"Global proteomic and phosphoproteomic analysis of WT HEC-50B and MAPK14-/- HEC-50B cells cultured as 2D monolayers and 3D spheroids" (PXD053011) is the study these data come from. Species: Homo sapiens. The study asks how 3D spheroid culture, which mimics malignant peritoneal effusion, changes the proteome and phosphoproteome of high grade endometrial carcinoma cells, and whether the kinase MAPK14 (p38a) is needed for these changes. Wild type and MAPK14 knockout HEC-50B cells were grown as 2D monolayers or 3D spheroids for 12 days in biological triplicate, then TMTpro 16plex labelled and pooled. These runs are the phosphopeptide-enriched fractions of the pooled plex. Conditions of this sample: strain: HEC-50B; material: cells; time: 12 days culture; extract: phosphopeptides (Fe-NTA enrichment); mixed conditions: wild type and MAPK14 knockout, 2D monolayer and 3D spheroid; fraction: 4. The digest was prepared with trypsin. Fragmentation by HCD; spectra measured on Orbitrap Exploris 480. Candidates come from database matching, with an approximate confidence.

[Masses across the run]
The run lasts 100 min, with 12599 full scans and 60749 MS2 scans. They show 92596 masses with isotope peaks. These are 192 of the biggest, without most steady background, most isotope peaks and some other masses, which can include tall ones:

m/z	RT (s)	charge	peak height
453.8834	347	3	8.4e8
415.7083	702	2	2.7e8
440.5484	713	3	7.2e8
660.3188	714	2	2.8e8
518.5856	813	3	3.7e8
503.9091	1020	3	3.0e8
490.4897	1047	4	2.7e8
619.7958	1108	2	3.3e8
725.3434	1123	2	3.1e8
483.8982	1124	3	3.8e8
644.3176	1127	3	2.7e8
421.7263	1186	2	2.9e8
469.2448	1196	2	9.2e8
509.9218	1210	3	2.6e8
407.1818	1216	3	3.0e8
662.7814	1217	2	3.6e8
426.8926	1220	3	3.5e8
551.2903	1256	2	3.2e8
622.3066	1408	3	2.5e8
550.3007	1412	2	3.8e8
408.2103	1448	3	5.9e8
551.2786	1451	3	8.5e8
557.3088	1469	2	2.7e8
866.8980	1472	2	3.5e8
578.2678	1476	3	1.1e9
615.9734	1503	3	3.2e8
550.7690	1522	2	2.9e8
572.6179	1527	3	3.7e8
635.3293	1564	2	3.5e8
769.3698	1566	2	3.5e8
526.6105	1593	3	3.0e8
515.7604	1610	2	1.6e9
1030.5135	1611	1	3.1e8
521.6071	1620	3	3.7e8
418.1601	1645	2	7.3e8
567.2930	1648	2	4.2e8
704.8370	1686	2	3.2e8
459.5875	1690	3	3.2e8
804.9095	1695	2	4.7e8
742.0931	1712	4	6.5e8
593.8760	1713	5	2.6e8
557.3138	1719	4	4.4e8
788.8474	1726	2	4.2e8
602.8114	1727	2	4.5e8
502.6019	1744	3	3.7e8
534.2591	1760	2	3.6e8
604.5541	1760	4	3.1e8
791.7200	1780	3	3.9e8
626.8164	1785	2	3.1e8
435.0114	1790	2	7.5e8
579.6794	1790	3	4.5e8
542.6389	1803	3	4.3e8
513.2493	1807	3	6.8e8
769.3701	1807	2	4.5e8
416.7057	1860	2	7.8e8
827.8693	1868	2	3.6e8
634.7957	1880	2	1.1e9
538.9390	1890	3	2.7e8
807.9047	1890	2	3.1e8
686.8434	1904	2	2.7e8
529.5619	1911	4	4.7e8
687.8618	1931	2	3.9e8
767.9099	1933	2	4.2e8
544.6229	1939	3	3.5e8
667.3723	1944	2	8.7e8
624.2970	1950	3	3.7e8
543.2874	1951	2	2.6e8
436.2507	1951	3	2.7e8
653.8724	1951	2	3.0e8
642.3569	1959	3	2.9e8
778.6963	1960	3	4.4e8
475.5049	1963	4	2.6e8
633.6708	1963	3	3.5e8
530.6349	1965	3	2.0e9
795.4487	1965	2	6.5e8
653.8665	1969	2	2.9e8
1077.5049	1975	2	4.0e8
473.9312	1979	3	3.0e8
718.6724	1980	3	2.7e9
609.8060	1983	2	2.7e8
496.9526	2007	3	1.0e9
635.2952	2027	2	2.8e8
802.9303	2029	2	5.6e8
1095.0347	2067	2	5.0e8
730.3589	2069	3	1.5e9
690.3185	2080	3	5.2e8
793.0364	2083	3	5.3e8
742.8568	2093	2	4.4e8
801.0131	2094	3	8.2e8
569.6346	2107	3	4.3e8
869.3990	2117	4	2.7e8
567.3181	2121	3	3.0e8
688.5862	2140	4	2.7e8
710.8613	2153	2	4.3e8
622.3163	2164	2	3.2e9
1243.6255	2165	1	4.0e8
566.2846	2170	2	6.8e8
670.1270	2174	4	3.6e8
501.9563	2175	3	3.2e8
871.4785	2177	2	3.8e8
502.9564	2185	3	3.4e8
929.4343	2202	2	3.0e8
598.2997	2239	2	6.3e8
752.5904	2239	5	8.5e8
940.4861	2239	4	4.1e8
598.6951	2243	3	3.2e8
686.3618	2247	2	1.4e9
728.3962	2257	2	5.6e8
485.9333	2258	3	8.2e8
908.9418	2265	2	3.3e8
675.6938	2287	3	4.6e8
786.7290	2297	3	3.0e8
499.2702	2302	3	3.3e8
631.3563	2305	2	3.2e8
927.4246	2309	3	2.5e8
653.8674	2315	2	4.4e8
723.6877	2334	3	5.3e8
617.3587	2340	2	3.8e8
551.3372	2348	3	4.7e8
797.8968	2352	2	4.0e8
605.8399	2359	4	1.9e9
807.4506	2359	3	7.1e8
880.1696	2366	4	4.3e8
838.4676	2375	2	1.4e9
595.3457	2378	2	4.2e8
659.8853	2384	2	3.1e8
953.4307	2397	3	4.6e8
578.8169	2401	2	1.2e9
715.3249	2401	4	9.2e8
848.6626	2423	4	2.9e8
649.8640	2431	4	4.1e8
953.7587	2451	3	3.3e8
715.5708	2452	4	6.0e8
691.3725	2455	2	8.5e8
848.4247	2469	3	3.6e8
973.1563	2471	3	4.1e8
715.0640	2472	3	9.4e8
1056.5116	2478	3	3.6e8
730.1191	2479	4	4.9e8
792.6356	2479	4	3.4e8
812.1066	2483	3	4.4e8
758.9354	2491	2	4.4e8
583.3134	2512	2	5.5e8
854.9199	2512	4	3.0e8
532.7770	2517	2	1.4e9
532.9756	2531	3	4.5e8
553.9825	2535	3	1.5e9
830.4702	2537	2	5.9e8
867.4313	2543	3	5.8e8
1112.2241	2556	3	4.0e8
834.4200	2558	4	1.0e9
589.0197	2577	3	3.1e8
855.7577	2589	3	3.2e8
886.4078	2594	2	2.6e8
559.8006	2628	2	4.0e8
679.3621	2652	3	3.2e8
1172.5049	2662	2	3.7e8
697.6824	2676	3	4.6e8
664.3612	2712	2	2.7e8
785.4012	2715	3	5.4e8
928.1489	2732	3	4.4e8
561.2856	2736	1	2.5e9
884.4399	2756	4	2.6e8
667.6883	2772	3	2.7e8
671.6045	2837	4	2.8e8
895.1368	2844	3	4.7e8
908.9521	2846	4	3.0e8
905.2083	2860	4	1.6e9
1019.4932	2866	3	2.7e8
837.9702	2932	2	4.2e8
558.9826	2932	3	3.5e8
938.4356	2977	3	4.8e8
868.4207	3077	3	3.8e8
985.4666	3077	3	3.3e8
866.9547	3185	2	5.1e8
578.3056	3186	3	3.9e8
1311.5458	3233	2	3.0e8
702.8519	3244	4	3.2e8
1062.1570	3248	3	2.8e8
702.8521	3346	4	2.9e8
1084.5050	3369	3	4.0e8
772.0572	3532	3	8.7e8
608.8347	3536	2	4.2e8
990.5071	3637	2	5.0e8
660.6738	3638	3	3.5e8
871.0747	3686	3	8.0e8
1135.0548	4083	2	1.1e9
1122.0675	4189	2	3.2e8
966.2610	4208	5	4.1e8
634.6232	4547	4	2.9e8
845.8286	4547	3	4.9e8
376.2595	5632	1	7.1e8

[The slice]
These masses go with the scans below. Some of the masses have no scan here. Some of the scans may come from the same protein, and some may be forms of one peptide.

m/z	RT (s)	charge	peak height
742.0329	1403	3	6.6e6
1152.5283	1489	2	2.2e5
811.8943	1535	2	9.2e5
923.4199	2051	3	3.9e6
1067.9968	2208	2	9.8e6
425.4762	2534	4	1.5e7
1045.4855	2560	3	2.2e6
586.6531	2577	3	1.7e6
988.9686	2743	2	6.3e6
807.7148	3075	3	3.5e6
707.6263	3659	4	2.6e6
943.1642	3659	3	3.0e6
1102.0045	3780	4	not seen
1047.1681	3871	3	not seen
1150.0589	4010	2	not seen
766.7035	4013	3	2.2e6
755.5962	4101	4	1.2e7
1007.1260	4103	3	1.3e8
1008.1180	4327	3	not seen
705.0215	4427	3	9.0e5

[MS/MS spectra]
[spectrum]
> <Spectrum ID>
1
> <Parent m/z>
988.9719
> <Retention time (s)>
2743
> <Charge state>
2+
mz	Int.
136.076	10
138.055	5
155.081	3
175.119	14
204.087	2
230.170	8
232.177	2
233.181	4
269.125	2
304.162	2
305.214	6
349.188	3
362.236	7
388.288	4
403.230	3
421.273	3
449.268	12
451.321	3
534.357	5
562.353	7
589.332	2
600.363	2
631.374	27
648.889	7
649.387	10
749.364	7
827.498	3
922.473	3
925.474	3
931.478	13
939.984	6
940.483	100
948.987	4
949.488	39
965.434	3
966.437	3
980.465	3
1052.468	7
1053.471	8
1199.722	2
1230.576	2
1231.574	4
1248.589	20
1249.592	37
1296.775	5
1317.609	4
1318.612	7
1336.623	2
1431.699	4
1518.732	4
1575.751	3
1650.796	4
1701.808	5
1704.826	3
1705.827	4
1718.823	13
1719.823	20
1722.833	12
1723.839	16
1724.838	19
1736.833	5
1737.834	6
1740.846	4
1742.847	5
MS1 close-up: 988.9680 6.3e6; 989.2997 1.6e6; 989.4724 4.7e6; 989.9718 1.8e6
Match: [TMTpro]-GSIS[Phospho]PVSSEC[Carbamidomethyl]SVVER
ID confidence: 99%
Competing matches: none found
Protein: Zinc finger and BTB domain-containing protein 44 (ZBTB44, Q8NCP5)
Ions assigned: b4-H3PO4 at 631.374, y11 at 1248.589, y1 at 175.119, b2 at 449.268, y9 isotope at 1053.471, b1 at 362.236, y9 at 1052.468, y6 at 749.364, b3 at 562.353, tag ion at 305.214, precursor-H3PO4 2+ at 939.984, a3 at 534.357, y11-NH3 at 1231.574, y12-H3PO4 at 1317.609, b6 at 925.474, y8 isotope at 966.437, y8 at 965.434, a2 at 421.273, b6-H3PO4 at 827.498, y3 at 403.230, precursor-NH3 2+ at 980.465, y5 at 589.332, y11-H2O at 1230.576, y2 at 304.162

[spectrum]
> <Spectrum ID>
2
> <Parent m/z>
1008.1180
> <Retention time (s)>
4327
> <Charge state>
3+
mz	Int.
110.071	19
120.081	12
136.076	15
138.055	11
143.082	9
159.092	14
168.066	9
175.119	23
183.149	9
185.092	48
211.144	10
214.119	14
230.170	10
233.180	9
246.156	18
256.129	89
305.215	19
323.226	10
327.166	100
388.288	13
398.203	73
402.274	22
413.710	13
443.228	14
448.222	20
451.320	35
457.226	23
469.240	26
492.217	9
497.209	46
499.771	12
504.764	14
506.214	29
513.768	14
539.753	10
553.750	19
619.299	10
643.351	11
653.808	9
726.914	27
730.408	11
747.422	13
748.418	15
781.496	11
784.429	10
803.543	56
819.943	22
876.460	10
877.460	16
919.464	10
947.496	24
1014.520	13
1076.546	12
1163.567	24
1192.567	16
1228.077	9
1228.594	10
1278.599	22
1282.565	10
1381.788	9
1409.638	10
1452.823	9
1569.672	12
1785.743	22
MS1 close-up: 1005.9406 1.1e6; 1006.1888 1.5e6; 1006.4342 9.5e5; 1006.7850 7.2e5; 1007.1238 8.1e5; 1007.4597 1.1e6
Match: [TMTpro]-NSHS[Phospho]NSLISEC[Carbamidomethyl]MDSEAETVMQLR
ID confidence: 90%
Competing matches: none found
Protein: Neuron navigator 2 (NAV2, Q8IVL1)
Ions assigned: b6-H2O 2+ at 497.209, b6 2+ at 506.214, y10 at 1163.567, y8 at 947.496, y1 at 175.119, b6-H3PO4 2+ at 457.226, y15 at 1785.743, y11 at 1278.599, tag ion at 305.215, immonium H at 110.071, b7-H2O 2+ at 553.750, b7-H3PO4 2+ at 513.768, y6 at 747.422, b5-H3PO4 2+ at 413.710, y9 at 1076.546, y13 at 1569.672, b3 at 643.351, y12 at 1409.638, y7 at 876.460, b8 2+ at 619.299, b9-H2O 2+ at 653.808

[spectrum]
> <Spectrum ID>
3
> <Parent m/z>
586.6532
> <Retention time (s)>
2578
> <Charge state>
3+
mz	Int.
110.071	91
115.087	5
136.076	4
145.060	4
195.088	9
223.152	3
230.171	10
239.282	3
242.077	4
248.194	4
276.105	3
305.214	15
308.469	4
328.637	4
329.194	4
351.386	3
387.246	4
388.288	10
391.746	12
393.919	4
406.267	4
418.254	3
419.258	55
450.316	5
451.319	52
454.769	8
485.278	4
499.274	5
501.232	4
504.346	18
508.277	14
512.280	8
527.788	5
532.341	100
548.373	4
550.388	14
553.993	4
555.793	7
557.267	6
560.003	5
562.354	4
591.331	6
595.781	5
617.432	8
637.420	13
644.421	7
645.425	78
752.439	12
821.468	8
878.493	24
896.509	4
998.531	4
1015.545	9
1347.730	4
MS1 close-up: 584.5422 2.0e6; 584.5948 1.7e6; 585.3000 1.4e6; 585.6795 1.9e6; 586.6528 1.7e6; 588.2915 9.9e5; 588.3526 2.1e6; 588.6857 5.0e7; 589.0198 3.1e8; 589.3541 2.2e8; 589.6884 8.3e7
Match: [TMTpro]-NIIHGS[Phospho]DSVK[TMTpro]
ID confidence: 99%
Competing matches: none found
Protein: Nucleoside diphosphate kinase B (NME2, P22392) (or a close relative)
Ions assigned: b2 at 532.341, immonium H at 110.071, b3 at 645.425, b1 at 419.258, y1 at 451.319, y6-H3PO4 at 878.493, a2 at 504.346, tag ion at 305.214, y2 at 550.388, y7-H3PO4 2+ at 508.277, y3 at 637.420, b4 2+ at 391.746, internal HG at 195.088, y7-H3PO4 at 1015.545, y5-H3PO4 at 821.468, a3 at 617.432, b7-H3PO4 2+ at 512.280, b6-H3PO4 2+ at 454.769, b8-H3PO4 2+ at 555.793, y7 2+ at 557.267, b8-H2O 2+ at 595.781, precursor-H3PO4 3+ at 553.993

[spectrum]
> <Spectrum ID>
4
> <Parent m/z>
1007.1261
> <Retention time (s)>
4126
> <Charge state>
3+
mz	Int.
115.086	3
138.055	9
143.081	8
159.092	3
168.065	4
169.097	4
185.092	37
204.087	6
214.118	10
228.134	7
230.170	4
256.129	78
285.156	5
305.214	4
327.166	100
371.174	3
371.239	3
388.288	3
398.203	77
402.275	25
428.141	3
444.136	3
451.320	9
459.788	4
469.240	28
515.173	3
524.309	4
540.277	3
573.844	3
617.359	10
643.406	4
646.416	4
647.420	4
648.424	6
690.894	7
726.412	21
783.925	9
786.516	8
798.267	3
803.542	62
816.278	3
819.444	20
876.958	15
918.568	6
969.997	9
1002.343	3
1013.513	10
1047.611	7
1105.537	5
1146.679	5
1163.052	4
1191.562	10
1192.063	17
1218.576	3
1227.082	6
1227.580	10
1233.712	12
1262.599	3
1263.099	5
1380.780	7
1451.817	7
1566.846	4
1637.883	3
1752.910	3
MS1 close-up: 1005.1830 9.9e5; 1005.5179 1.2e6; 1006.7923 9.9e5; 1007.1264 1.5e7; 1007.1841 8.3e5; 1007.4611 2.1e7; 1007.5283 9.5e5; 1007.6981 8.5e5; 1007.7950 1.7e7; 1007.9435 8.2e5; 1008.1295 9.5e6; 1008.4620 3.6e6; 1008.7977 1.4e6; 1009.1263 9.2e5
Match: [Acetyl]-AAAAAAAGDS[Phospho]DSWDADAFSVEDPVRK[TMTpro]
ID confidence: 95%
Competing matches: none found
Protein: Eukaryotic translation initiation factor 3 subunit J (EIF3J, O75822)
Ions assigned: b4 at 327.166, b3 at 256.129, b5 at 398.203, y4 at 803.542, b2 at 185.092, b6 at 469.240, y4 2+ at 402.275, y10 2+ at 726.412, y12 2+ at 819.444, y19-H3PO4 2+ isotope at 1192.063, y13 2+ at 876.958, y8 at 1233.712, y19-H3PO4 2+ at 1191.562, y8 2+ at 617.359, y20-H3PO4 2+ isotope at 1227.580, internal AAA at 214.118, y15 2+ at 1013.513, y1 at 451.320, y14 2+ at 969.997, y11 2+ at 783.925, y4-NH3 at 786.516, internal AA at 143.081, y10 at 1451.817, y9 2+ at 690.894, y6 at 1047.611, a3 at 228.134, y9 at 1380.780, y5 at 918.568, y20-H3PO4 2+ at 1227.082, internal AAAA at 285.156, y21-H3PO4 2+ isotope at 1263.099, y17-H3PO4 2+ at 1105.537, y7 at 1146.679, y6 2+ at 524.309, y11 at 1566.846, y5 2+ at 459.788, tag ion at 305.214, y18-H3PO4 2+ at 1163.052, y12 at 1637.883, internal AA-CO at 115.086, b7 at 540.277, y7 2+ at 573.844, immonium W at 159.092, y13 at 1752.910, y21-H3PO4 2+ at 1262.599

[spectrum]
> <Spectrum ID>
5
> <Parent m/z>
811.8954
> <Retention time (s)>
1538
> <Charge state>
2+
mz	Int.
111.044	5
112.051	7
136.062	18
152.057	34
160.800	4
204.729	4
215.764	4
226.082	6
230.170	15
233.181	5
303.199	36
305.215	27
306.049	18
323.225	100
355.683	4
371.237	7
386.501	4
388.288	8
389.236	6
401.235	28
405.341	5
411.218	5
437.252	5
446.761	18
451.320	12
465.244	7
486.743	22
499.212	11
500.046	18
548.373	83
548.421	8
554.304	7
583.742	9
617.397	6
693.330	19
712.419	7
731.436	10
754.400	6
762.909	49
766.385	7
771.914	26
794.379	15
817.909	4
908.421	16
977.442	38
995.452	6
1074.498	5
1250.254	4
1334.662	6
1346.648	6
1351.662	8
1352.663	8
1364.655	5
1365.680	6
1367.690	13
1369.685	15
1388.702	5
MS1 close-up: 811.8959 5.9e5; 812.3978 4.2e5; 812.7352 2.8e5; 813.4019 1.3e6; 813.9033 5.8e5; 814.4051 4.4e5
Match: [TMTpro]-C[Carbamidomethyl]NNTNS[Phospho]PK[TMTpro]
ID confidence: 99%
Competing matches: none found
Protein: E3 ubiquitin-protein ligase Itchy homolog (ITCH, Q96J02)
Ions assigned: y2 at 548.373, precursor-H3PO4 2+ at 762.909, b6-H3PO4 at 977.442, tag ion at 305.215, b3 at 693.330, b5 at 908.421, b4 at 794.379, y1 at 451.320, y4-H3PO4 at 731.436, a4 at 766.385, b1 at 465.244, y3-H3PO4 at 617.397, a1 at 437.252, b7-H3PO4 at 1074.498

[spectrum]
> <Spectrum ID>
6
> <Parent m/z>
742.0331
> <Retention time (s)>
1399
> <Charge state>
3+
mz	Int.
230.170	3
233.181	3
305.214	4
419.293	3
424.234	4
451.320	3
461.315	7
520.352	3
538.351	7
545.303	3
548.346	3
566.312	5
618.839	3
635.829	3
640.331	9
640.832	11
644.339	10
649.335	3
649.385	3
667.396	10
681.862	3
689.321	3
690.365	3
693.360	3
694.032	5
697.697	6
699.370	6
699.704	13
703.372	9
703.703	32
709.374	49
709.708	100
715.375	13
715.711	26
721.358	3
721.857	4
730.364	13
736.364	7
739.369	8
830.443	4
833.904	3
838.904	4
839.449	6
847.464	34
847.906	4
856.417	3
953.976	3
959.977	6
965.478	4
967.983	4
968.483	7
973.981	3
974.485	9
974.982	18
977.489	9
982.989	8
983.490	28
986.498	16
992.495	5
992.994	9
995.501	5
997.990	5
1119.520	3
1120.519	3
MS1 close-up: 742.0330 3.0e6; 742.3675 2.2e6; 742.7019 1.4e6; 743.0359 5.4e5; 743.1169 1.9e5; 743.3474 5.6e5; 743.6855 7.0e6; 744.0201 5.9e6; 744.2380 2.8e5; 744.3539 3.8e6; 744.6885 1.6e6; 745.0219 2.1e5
Match: [TMTpro]-RSPSDAGRSS[Phospho]GDESK[TMTpro]
ID confidence: 75%
Competing matches: [TMTpro]-RSPSDAGRS[Phospho]SGDESK[TMTpro] [20%]
Localization is not certain.
Protein: Neuron navigator 2 (NAV2, Q8IVL1)
Ions assigned (first sequence): precursor-H3PO4 3+ isotope at 709.708, precursor-H3PO4 3+ at 709.374, b5 at 847.464, b12-H3PO4 2+ at 730.364, y10-H3PO4 2+ isotope at 640.832, b10-H3PO4 2+ at 644.339, y3 at 667.396, y10-H3PO4 2+ at 640.331, b1 at 461.315, y2 at 538.351, precursor-NH3 3+ at 736.364, y5 at 839.449, y7-H3PO4 at 995.501, b8 2+ at 566.312, tag ion at 305.214, b5 2+ at 424.234, b5-NH3 at 830.443, y1 at 451.320, y10 2+ at 689.321, a2 at 520.352, b2 at 548.346, y3-H2O at 649.385

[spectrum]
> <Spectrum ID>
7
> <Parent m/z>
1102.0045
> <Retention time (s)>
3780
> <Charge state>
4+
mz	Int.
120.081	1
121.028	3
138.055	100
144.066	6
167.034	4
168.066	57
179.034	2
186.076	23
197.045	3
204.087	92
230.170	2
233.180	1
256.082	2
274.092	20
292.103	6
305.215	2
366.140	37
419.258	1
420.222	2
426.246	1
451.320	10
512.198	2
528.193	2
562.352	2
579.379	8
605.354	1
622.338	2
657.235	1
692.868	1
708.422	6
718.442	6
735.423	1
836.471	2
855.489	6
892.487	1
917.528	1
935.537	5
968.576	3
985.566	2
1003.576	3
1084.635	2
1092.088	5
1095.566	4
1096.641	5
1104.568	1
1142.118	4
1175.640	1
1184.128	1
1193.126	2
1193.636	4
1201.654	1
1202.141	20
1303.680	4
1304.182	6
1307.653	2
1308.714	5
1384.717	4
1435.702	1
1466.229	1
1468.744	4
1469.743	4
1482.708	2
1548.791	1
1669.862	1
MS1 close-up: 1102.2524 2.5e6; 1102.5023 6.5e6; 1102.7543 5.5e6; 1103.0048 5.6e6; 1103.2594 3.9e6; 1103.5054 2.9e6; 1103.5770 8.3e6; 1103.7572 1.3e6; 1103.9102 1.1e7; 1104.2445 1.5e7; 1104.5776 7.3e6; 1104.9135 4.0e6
Match: [TMTpro]-NLTVC[Carbamidomethyl]PDGALFEQK[TMTpro] plus an N-glycan near 2205 Da; its composition is open
ID confidence: 90%
Competing matches: none found
Protein: Sodium/potassium-transporting ATPase subunit beta-3 (ATP1B3, P54709)
Ions assigned: oxonium HexNAc fragment at 138.055, oxonium HexNAc at 204.087, oxonium HexNAc-2H2O at 168.066, oxonium HexHexNAc at 366.140, oxonium HexNAc-H2O at 186.076, oxonium NeuAc-H2O at 274.092, Y1 2+ at 1202.141, y1 at 451.320, y2 at 579.379, Y2 2+ isotope at 1304.182, oxonium NeuAc at 292.103, oxonium HexNAc fragment at 144.066, y4 at 855.489, y3 at 708.422, y7 at 1096.641, y9 at 1308.714, Y3 2+ at 1384.717, y10 isotope at 1469.743, y10 at 1468.744, Y2 2+ at 1303.680, y5 at 968.576, tag ion at 305.215, oxonium Hex2HexNAc at 528.193, y2-NH3 at 562.352, b5 at 892.487, oxonium HexHexNAcNeuAc at 657.235, immonium F at 120.081, b7 at 1104.568, b1 at 419.258

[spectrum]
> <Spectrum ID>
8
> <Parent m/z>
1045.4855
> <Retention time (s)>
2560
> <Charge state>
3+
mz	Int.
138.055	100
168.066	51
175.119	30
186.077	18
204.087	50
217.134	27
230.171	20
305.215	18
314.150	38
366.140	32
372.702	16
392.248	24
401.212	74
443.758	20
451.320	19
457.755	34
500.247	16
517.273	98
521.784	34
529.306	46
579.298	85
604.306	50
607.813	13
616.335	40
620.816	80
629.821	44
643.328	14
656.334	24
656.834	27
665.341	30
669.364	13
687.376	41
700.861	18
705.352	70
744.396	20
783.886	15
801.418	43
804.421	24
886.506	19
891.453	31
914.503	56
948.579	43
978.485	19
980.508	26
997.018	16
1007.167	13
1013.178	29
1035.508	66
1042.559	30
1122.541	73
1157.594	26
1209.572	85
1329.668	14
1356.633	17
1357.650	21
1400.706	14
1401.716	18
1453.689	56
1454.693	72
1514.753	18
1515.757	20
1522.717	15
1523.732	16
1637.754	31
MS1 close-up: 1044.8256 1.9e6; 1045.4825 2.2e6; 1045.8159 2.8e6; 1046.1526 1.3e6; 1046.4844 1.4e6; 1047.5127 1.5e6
Match: [TMTpro]-SHSAGGLQDTAANS[Phospho]PFSSGSSVTSPSGTR
ID confidence: 99%
Competing matches: none found
Protein: Neuron navigator 2 (NAV2, Q8IVL1)
Ions assigned: y5 at 517.273, b9 2+ at 579.298, y13 at 1209.572, b10-H2O 2+ at 620.816, b6 2+ at 401.212, y12 at 1122.541, y15 isotope at 1454.693, y7 at 705.352, y11 at 1035.508, b7 at 914.503, y15 at 1453.689, y6 at 604.306, b2 at 529.306, b10 2+ at 629.821, b6 at 801.418, b4 at 687.376, b3 at 616.335, b7 2+ at 457.755, b8 2+ at 521.784, y9 at 891.453, b11 2+ at 665.341, y1 at 175.119, b8 at 1042.559, b11-H2O 2+ isotope at 656.834, b9 at 1157.594, y8 at 804.421, b11-H2O 2+ at 656.334, b1 at 392.248, b5 at 744.396, b13 isotope at 1515.757, y10 at 978.485, a7 at 886.506, b13 at 1514.753, b12 isotope at 1401.716, b12 2+ at 700.861, tag ion at 305.215, y14 at 1356.633, y5-NH3 at 500.247, y16-H3PO4 isotope at 1523.732, b5 2+ at 372.702, y16-H3PO4 at 1522.717, b12 at 1400.706, b11 at 1329.668, b4-H2O at 669.364

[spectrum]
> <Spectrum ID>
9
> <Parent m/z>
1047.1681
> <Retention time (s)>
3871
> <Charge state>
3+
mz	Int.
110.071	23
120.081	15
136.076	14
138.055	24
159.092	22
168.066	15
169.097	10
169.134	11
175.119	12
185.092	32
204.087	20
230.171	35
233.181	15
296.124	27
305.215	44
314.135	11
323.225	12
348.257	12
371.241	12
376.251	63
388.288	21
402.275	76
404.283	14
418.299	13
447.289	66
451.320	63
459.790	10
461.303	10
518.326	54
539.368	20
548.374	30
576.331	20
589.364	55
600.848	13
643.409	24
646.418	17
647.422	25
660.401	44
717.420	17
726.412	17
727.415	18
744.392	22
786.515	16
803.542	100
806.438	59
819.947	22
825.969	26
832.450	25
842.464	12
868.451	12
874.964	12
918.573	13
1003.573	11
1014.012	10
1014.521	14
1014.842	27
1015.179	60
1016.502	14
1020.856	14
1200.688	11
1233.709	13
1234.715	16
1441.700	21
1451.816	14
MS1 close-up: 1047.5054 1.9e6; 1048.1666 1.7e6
Relative to scan 4, this peptide measures about 120.13 Da heavier. The peaks in common include scan 4's y1, y4, y4 2+, y5, y5 2+, y8, y10 and y10 2+. Shifted by that mass: that scan's b3 to 376.251 (b1 here), b4 to 447.289 (b2 here), b5 to 518.326 (b3 here), b6 to 589.364 (b4 here), b7 to 660.401 (b5 here).
Match: [TMTpro]-AAAAAGDS[Phospho]DSWDADAFSVEDPVRK[TMTpro]
ID confidence: 80%
Competing matches: [TMTpro]-AAAAAGDSDS[Phospho]WDADAFSVEDPVRK[TMTpro] [15%]
Localization is not certain.
Protein: Eukaryotic translation initiation factor 3 subunit J (EIF3J, O75822)
Ions assigned (first sequence): y4 at 803.542, y4 2+ at 402.275, b2 at 447.289, b1 at 376.251, y1 at 451.320, b4 at 589.364, b3 at 518.326, tag ion at 305.215, b5 at 660.401, b7 at 832.450, immonium W at 159.092, b6 at 717.420, y10 2+ at 726.412, y4-NH3 at 786.515, y8 isotope at 1234.715, immonium F at 120.081, b9-H3PO4 at 1016.502, y10 at 1451.816, y8 at 1233.709, y5 at 918.573, a1 at 348.257, y13-NH3 2+ at 868.451, y5 2+ at 459.790

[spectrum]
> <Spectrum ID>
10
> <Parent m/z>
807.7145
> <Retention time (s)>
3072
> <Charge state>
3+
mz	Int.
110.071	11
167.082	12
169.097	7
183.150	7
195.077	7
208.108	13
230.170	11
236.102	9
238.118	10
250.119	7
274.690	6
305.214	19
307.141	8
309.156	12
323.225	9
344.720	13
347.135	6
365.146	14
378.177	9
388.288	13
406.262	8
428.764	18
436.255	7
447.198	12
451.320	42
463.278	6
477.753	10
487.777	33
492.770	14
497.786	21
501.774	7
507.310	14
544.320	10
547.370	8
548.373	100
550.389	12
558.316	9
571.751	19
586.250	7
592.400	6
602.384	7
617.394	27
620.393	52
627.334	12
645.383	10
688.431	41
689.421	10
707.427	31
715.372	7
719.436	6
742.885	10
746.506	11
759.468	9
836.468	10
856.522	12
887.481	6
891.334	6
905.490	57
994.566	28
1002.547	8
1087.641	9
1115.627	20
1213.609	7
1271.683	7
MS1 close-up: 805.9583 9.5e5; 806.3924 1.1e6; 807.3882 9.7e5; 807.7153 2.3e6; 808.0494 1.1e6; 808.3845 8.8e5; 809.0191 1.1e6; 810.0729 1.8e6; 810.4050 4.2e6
Match: [TMTpro]-TTLSES[Phospho]PLSS[Phospho]PAAS[Phospho]PK[TMTpro]
ID confidence: 90%
Competing matches: [TMTpro]-TTLSES[Phospho]PLS[Phospho]SPAAS[Phospho]PK[TMTpro] [10%]
Localization is not certain.
Protein: Neuron navigator 2 (NAV2, Q8IVL1)
Ions assigned (first sequence): y2 at 548.373, b6-H3PO4 at 905.490, b3 at 620.393, y1 at 451.320, y4-H3PO4 at 688.431, b4 at 707.427, y3-H3PO4 at 617.394, b8-H3PO4 at 1115.627, tag ion at 305.214, y6-H3PO4 2+ at 428.764, b2 at 507.310, y4-H3PO4 2+ at 344.720, y6-H3PO4 at 856.522, b4-H2O at 689.421, y6 2+ at 477.753, b5 at 836.468, y5-H3PO4 at 759.468, b1 at 406.262, b7-H3PO4 at 1002.547, b8 at 1213.609, internal PA at 169.097, y3 at 715.372, b3-H2O at 602.384, a3 at 592.400, y2 2+ at 274.690

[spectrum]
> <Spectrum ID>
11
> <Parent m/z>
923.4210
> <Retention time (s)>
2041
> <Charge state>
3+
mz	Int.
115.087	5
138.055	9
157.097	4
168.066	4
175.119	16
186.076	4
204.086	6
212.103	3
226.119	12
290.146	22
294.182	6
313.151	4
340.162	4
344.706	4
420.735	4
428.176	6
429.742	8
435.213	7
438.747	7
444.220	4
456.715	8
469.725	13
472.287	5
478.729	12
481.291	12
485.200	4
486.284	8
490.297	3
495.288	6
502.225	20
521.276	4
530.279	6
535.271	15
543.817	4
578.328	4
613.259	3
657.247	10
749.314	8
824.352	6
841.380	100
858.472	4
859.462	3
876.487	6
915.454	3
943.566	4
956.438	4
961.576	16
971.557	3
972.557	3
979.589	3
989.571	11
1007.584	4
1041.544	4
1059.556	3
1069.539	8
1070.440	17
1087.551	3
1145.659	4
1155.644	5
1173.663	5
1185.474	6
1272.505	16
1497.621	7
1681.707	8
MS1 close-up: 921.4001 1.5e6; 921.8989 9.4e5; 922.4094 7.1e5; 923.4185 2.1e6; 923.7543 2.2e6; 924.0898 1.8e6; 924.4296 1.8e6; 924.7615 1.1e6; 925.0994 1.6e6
Match: [TMTpro]-RGS[Phospho]TTSIPSPQSDGGDPNQPDDR
ID confidence: 90%
Competing matches: [TMTpro]-RGST[Phospho]TSIPSPQSDGGDPNQPDDR [5%]
Localization is not certain.
Protein: Nucleotidyltransferase MB21D2 (MB21D2, Q8IYB1)
Ions assigned (first sequence): y7 at 841.380, y2 at 290.146, y4 at 502.225, y10 at 1070.440, y12 at 1272.505, y1 at 175.119, b7-H2O 2+ at 535.271, internal PQ at 226.119, b6-H2O 2+ at 478.729, b7-H3PO4 at 989.571, y16 at 1681.707, b7-H2O at 1069.539, y14 2+ at 749.314, y14 at 1497.621, b5-H2O 2+ at 435.213, b6-H3PO4 2+ at 438.747, y11 at 1185.474, b3-H3PO4 2+ at 294.182, y7-NH3 at 824.352, b6-H3PO4 at 876.487, b7-H3PO4 2+ at 495.288, internal PQSD at 428.176, b9-H3PO4 at 1173.663, y4-NH3 at 485.200, b4-H3PO4 2+ at 344.706, b5 2+ at 444.220, internal PNQ at 340.162, b8-H3PO4 2+ at 543.817, internal SPQ at 313.151, b7 at 1087.551, b16-H3PO4 2+ at 915.454, a7 at 1059.556, internal PN at 212.103, y5-NH3 at 613.259

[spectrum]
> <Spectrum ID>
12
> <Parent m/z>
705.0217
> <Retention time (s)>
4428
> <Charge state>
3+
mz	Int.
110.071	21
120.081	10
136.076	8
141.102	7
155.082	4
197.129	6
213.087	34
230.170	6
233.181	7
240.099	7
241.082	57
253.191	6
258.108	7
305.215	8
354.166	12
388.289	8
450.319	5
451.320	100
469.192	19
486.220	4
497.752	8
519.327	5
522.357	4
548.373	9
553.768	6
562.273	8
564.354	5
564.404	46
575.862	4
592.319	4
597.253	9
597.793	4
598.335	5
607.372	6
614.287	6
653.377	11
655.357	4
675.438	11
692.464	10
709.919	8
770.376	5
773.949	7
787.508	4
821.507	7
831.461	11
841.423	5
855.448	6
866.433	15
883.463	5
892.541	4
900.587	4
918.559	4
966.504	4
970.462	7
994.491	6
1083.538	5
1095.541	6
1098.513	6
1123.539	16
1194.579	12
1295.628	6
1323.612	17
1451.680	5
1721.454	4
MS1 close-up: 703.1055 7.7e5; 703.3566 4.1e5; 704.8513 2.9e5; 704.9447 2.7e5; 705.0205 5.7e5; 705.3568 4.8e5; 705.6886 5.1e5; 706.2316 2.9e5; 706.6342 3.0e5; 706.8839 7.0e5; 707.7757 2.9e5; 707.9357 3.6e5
Match: [Acetyl]-S[Phospho]ELDQLRQEAEQLK[TMTpro]
ID confidence: 99%
Competing matches: none found
Protein: Guanine nucleotide-binding protein G(I)/G(S)/G(T) subunit beta-1 (GNB1, P62873)
Ions assigned: y1 at 451.320, b2-H3PO4 at 241.082, y2 at 564.404, b4-H3PO4 at 469.192, b11-H3PO4 at 1323.612, b9-H3PO4 at 1123.539, b7-H3PO4 at 866.433, b3-H3PO4 at 354.166, b10-H3PO4 at 1194.579, y11 2+ at 831.461, y8 2+ at 653.377, y3-NH3 at 675.438, y3 at 692.464, b5-H3PO4 at 597.253, b8-H3PO4 2+ at 497.752, tag ion at 305.215, y9 2+ at 709.919, b9-H3PO4 2+ at 562.273, internal QE-H2O at 240.099, y10 2+ at 773.949, internal QE at 258.108, y4 at 821.507, b8-H3PO4 at 994.491, b12-H3PO4 at 1451.680, internal ELDQ at 486.220, b10-H3PO4 2+ at 597.793, y5 at 892.541

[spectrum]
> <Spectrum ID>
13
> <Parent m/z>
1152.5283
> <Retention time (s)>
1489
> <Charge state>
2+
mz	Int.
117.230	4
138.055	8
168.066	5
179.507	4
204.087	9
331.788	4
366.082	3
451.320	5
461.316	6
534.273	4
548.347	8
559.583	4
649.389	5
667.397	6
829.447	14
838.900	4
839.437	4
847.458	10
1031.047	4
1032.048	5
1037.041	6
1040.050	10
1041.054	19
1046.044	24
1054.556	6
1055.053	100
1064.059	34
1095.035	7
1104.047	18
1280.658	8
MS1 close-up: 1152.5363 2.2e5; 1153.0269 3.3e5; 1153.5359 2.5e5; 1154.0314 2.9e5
Match: [TMTpro]-RSPSDAGRS[Phospho]S[Phospho]GDESK[TMTpro]
ID confidence: 45%
Competing matches: [TMTpro]-RSPS[Phospho]DAGRSS[Phospho]GDESK[TMTpro] [15%]; [TMTpro]-RSPS[Phospho]DAGRS[Phospho]SGDESK[TMTpro] [15%]; [TMTpro]-RS[Phospho]PSDAGRSS[Phospho]GDESK[TMTpro] [5%]; anything else [20%]
Localization is not certain.
Protein: Neuron navigator 2 (NAV2, Q8IVL1)
Ions assigned (first sequence): b5-H2O at 829.447, b5 at 847.458, b2 at 548.347, y3 at 667.397, b1 at 461.316, y3-H2O at 649.389, y1 at 451.320, y5 at 839.437

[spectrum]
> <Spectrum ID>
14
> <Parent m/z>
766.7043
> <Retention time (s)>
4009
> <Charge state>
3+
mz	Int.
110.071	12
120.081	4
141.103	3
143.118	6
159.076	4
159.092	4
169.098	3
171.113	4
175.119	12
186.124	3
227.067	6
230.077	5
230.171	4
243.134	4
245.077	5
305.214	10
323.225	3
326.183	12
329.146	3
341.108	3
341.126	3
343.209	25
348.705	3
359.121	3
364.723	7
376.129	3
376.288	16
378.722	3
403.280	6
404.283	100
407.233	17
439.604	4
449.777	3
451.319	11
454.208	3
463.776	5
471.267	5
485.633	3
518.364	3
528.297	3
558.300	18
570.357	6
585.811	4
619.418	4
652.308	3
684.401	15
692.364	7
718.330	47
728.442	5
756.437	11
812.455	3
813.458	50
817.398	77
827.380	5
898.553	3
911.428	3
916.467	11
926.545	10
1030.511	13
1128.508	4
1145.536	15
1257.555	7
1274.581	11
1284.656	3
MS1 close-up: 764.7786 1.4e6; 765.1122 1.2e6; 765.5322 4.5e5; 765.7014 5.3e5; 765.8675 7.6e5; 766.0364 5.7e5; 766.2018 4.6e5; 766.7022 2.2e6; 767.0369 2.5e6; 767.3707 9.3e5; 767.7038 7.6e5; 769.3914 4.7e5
Match: [TMTpro]-VPS[Phospho]WGLEDNVVC[Carbamidomethyl]SQPAR
ID confidence: 99%
Competing matches: none found
Protein: Tax1-binding protein 1 (TAX1BP1, Q86VP1)
Ions assigned: b1 at 404.283, y7 at 817.398, b5-H3PO4 at 813.458, y6 at 718.330, y3 at 343.209, y5 at 558.300, a1 at 376.288, y10 at 1145.536, y9 at 1030.511, y3-NH3 at 326.183, y1 at 175.119, y11 at 1274.581, y8 at 916.467, b4-H3PO4 at 756.437, b6-H3PO4 at 926.545, tag ion at 305.214, y11-NH3 at 1257.555, b3-H3PO4 at 570.357, internal GL-CO at 143.118, internal ED-H2O at 227.067, internal ED at 245.077, internal DN at 230.077, y4 at 471.267, immonium W at 159.092, internal GL at 171.113, y10-NH3 at 1128.508, internal LE at 243.134, b5 at 911.428, internal PA at 169.098, b9-H3PO4 at 1284.656, internal EDN-H2O at 341.108, internal C[Carbamidomethyl]SQ at 376.129, internal DNV at 329.146, internal EDN at 359.121, internal PA-CO at 141.103

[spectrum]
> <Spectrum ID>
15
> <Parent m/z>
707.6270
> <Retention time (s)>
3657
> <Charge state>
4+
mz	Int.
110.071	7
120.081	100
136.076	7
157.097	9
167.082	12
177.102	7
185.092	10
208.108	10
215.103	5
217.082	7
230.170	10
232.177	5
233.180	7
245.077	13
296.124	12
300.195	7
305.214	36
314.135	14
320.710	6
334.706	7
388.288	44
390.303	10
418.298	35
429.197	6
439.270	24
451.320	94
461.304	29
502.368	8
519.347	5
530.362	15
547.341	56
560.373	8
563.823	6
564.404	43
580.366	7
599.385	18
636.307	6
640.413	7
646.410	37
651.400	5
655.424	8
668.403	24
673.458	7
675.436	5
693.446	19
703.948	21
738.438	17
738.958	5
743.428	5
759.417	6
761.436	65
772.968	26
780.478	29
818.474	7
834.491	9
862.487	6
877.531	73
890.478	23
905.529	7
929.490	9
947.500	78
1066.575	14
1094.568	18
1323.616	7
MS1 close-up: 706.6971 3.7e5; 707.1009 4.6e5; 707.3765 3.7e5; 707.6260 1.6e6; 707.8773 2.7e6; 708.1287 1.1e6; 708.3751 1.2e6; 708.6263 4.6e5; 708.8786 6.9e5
Match: [TMTpro]-IEVDEGFC[Carbamidomethyl]S[Phospho]PK[TMTpro]PSEIK[TMTpro]
ID confidence: 99%
Competing matches: none found
Protein: Mediator of RNA polymerase II transcription subunit 13 (MED13, Q9UHV7)
Ions assigned: immonium F at 120.081, y1 at 451.320, b6 at 947.500, y5 at 877.531, b4 at 761.436, b2 at 547.341, y2 at 564.404, b3 at 646.410, tag ion at 305.214, b1 at 418.298, y4 at 780.478, y5 2+ at 439.270, b5 at 890.478, y7 2+ at 703.948, y3 at 693.446, b7 at 1094.568, internal PK[TMTpro] at 530.362, internal PSE at 314.135, a7 at 1066.575, internal DE at 245.077, internal PS-H2O at 167.082, internal PSE-H2O at 296.124, internal PS at 185.092, a1 at 390.303, b6-H2O at 929.490, internal PS-CO at 157.097, internal PK[TMTpro]-CO at 502.368, y6 2+ at 655.424, internal SE at 217.082, y9-H3PO4 2+ at 818.474, b9-H3PO4 at 1323.616, a5 at 862.487, y3-H2O at 675.436, internal VD at 215.103, b4-H2O at 743.428, a2 at 519.347

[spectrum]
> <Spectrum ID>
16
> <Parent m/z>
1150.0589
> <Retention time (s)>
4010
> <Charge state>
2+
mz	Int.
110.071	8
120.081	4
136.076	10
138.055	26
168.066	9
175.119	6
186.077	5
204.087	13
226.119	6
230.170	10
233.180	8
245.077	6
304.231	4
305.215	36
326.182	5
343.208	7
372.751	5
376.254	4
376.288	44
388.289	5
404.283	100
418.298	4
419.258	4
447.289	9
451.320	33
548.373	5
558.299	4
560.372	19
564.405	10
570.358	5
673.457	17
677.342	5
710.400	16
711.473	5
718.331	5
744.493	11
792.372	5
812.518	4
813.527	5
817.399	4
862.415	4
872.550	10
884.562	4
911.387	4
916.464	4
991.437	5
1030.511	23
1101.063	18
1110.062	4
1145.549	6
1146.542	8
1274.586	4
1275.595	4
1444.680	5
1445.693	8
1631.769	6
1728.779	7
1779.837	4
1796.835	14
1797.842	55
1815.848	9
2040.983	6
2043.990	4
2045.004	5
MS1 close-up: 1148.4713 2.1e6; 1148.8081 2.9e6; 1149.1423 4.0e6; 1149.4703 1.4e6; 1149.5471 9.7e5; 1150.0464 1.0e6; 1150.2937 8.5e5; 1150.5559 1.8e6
Match: [TMTpro]-VPS[Phospho]WGLEDNVVC[Carbamidomethyl]SQPAR as its M+1 isotope
ID confidence: 90%
Competing matches: none found
Protein: Tax1-binding protein 1 (TAX1BP1, Q86VP1)
Ions assigned: b1 at 404.283, y16-H3PO4 isotope at 1797.842, a1 at 376.288, tag ion at 305.215, y9 at 1030.511, y16-H3PO4 at 1796.835, y13 isotope at 1445.693, y3 at 343.208, y1 at 175.119, y6 at 718.331, y3-NH3 at 326.182, y13 at 1444.680, b3-H3PO4 at 570.358, y7 at 817.399, y11 isotope at 1275.595, y8 at 916.464, y11 at 1274.586, y5 at 558.299

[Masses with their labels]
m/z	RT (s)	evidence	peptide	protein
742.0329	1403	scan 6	[TMTpro]-RSPSDAGRSS[Phospho]GDESK[TMTpro] (site uncertain)	NAV2
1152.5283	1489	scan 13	[TMTpro]-RSPSDAGRS[Phospho]S[Phospho]GDESK[TMTpro] (site uncertain)	NAV2
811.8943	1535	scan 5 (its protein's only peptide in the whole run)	[TMTpro]-C[Carbamidomethyl]NNTNS[Phospho]PK[TMTpro]	ITCH (rests on one peptide)
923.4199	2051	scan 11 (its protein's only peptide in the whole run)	[TMTpro]-RGS[Phospho]TTSIPSPQSDGGDPNQPDDR (site uncertain)	MB21D2 (rests on one peptide)
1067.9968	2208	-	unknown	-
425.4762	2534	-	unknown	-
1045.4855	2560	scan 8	[TMTpro]-SHSAGGLQDTAANS[Phospho]PFSSGSSVTSPSGTR	NAV2
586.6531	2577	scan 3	[TMTpro]-NIIHGS[Phospho]DSVK[TMTpro]	NME2 (or a close relative)
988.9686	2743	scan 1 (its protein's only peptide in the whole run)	[TMTpro]-GSIS[Phospho]PVSSEC[Carbamidomethyl]SVVER	ZBTB44 (rests on one peptide)
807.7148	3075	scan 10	[TMTpro]-TTLSES[Phospho]PLSS[Phospho]PAAS[Phospho]PK[TMTpro] (site uncertain)	NAV2
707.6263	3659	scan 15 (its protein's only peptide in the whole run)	[TMTpro]-IEVDEGFC[Carbamidomethyl]S[Phospho]PK[TMTpro]PSEIK[TMTpro]	MED13 (rests on one peptide)
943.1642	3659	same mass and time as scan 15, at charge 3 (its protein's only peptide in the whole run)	[TMTpro]-IEVDEGFC[Carbamidomethyl]S[Phospho]PK[TMTpro]PSEIK[TMTpro]	MED13 (rests on one peptide)
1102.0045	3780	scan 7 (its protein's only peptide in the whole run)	[TMTpro]-NLTVC[Carbamidomethyl]PDGALFEQK[TMTpro] plus an N-glycan near 2205 Da; its composition is open	ATP1B3 (rests on one peptide)
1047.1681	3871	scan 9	[TMTpro]-AAAAAGDS[Phospho]DSWDADAFSVEDPVRK[TMTpro] (site uncertain)	EIF3J
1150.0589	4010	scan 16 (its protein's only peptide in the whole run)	[TMTpro]-VPS[Phospho]WGLEDNVVC[Carbamidomethyl]SQPAR as its M+1 isotope	TAX1BP1 (rests on one peptide)
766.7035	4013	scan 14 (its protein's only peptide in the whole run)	[TMTpro]-VPS[Phospho]WGLEDNVVC[Carbamidomethyl]SQPAR	TAX1BP1 (rests on one peptide)
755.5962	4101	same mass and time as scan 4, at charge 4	[Acetyl]-AAAAAAAGDS[Phospho]DSWDADAFSVEDPVRK[TMTpro]	EIF3J
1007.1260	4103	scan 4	[Acetyl]-AAAAAAAGDS[Phospho]DSWDADAFSVEDPVRK[TMTpro]	EIF3J
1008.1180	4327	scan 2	[TMTpro]-NSHS[Phospho]NSLISEC[Carbamidomethyl]MDSEAETVMQLR	NAV2
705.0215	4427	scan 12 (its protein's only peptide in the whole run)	[Acetyl]-S[Phospho]ELDQLRQEAEQLK[TMTpro]	GNB1 (rests on one peptide)

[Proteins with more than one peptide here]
- Scans 2, 6, 8, 10 and 13: 4 peptides of Neuron navigator 2 (NAV2, Q8IVL1). These scans cover residues 1112-1126, 1475-1490, 1536-1564 and 1886-1908 of its 2488 residues.
- Scans 4 and 9: 2 peptides of Eukaryotic translation initiation factor 3 subunit J (EIF3J, O75822). These scans cover residues 2-27 of its 258 residues.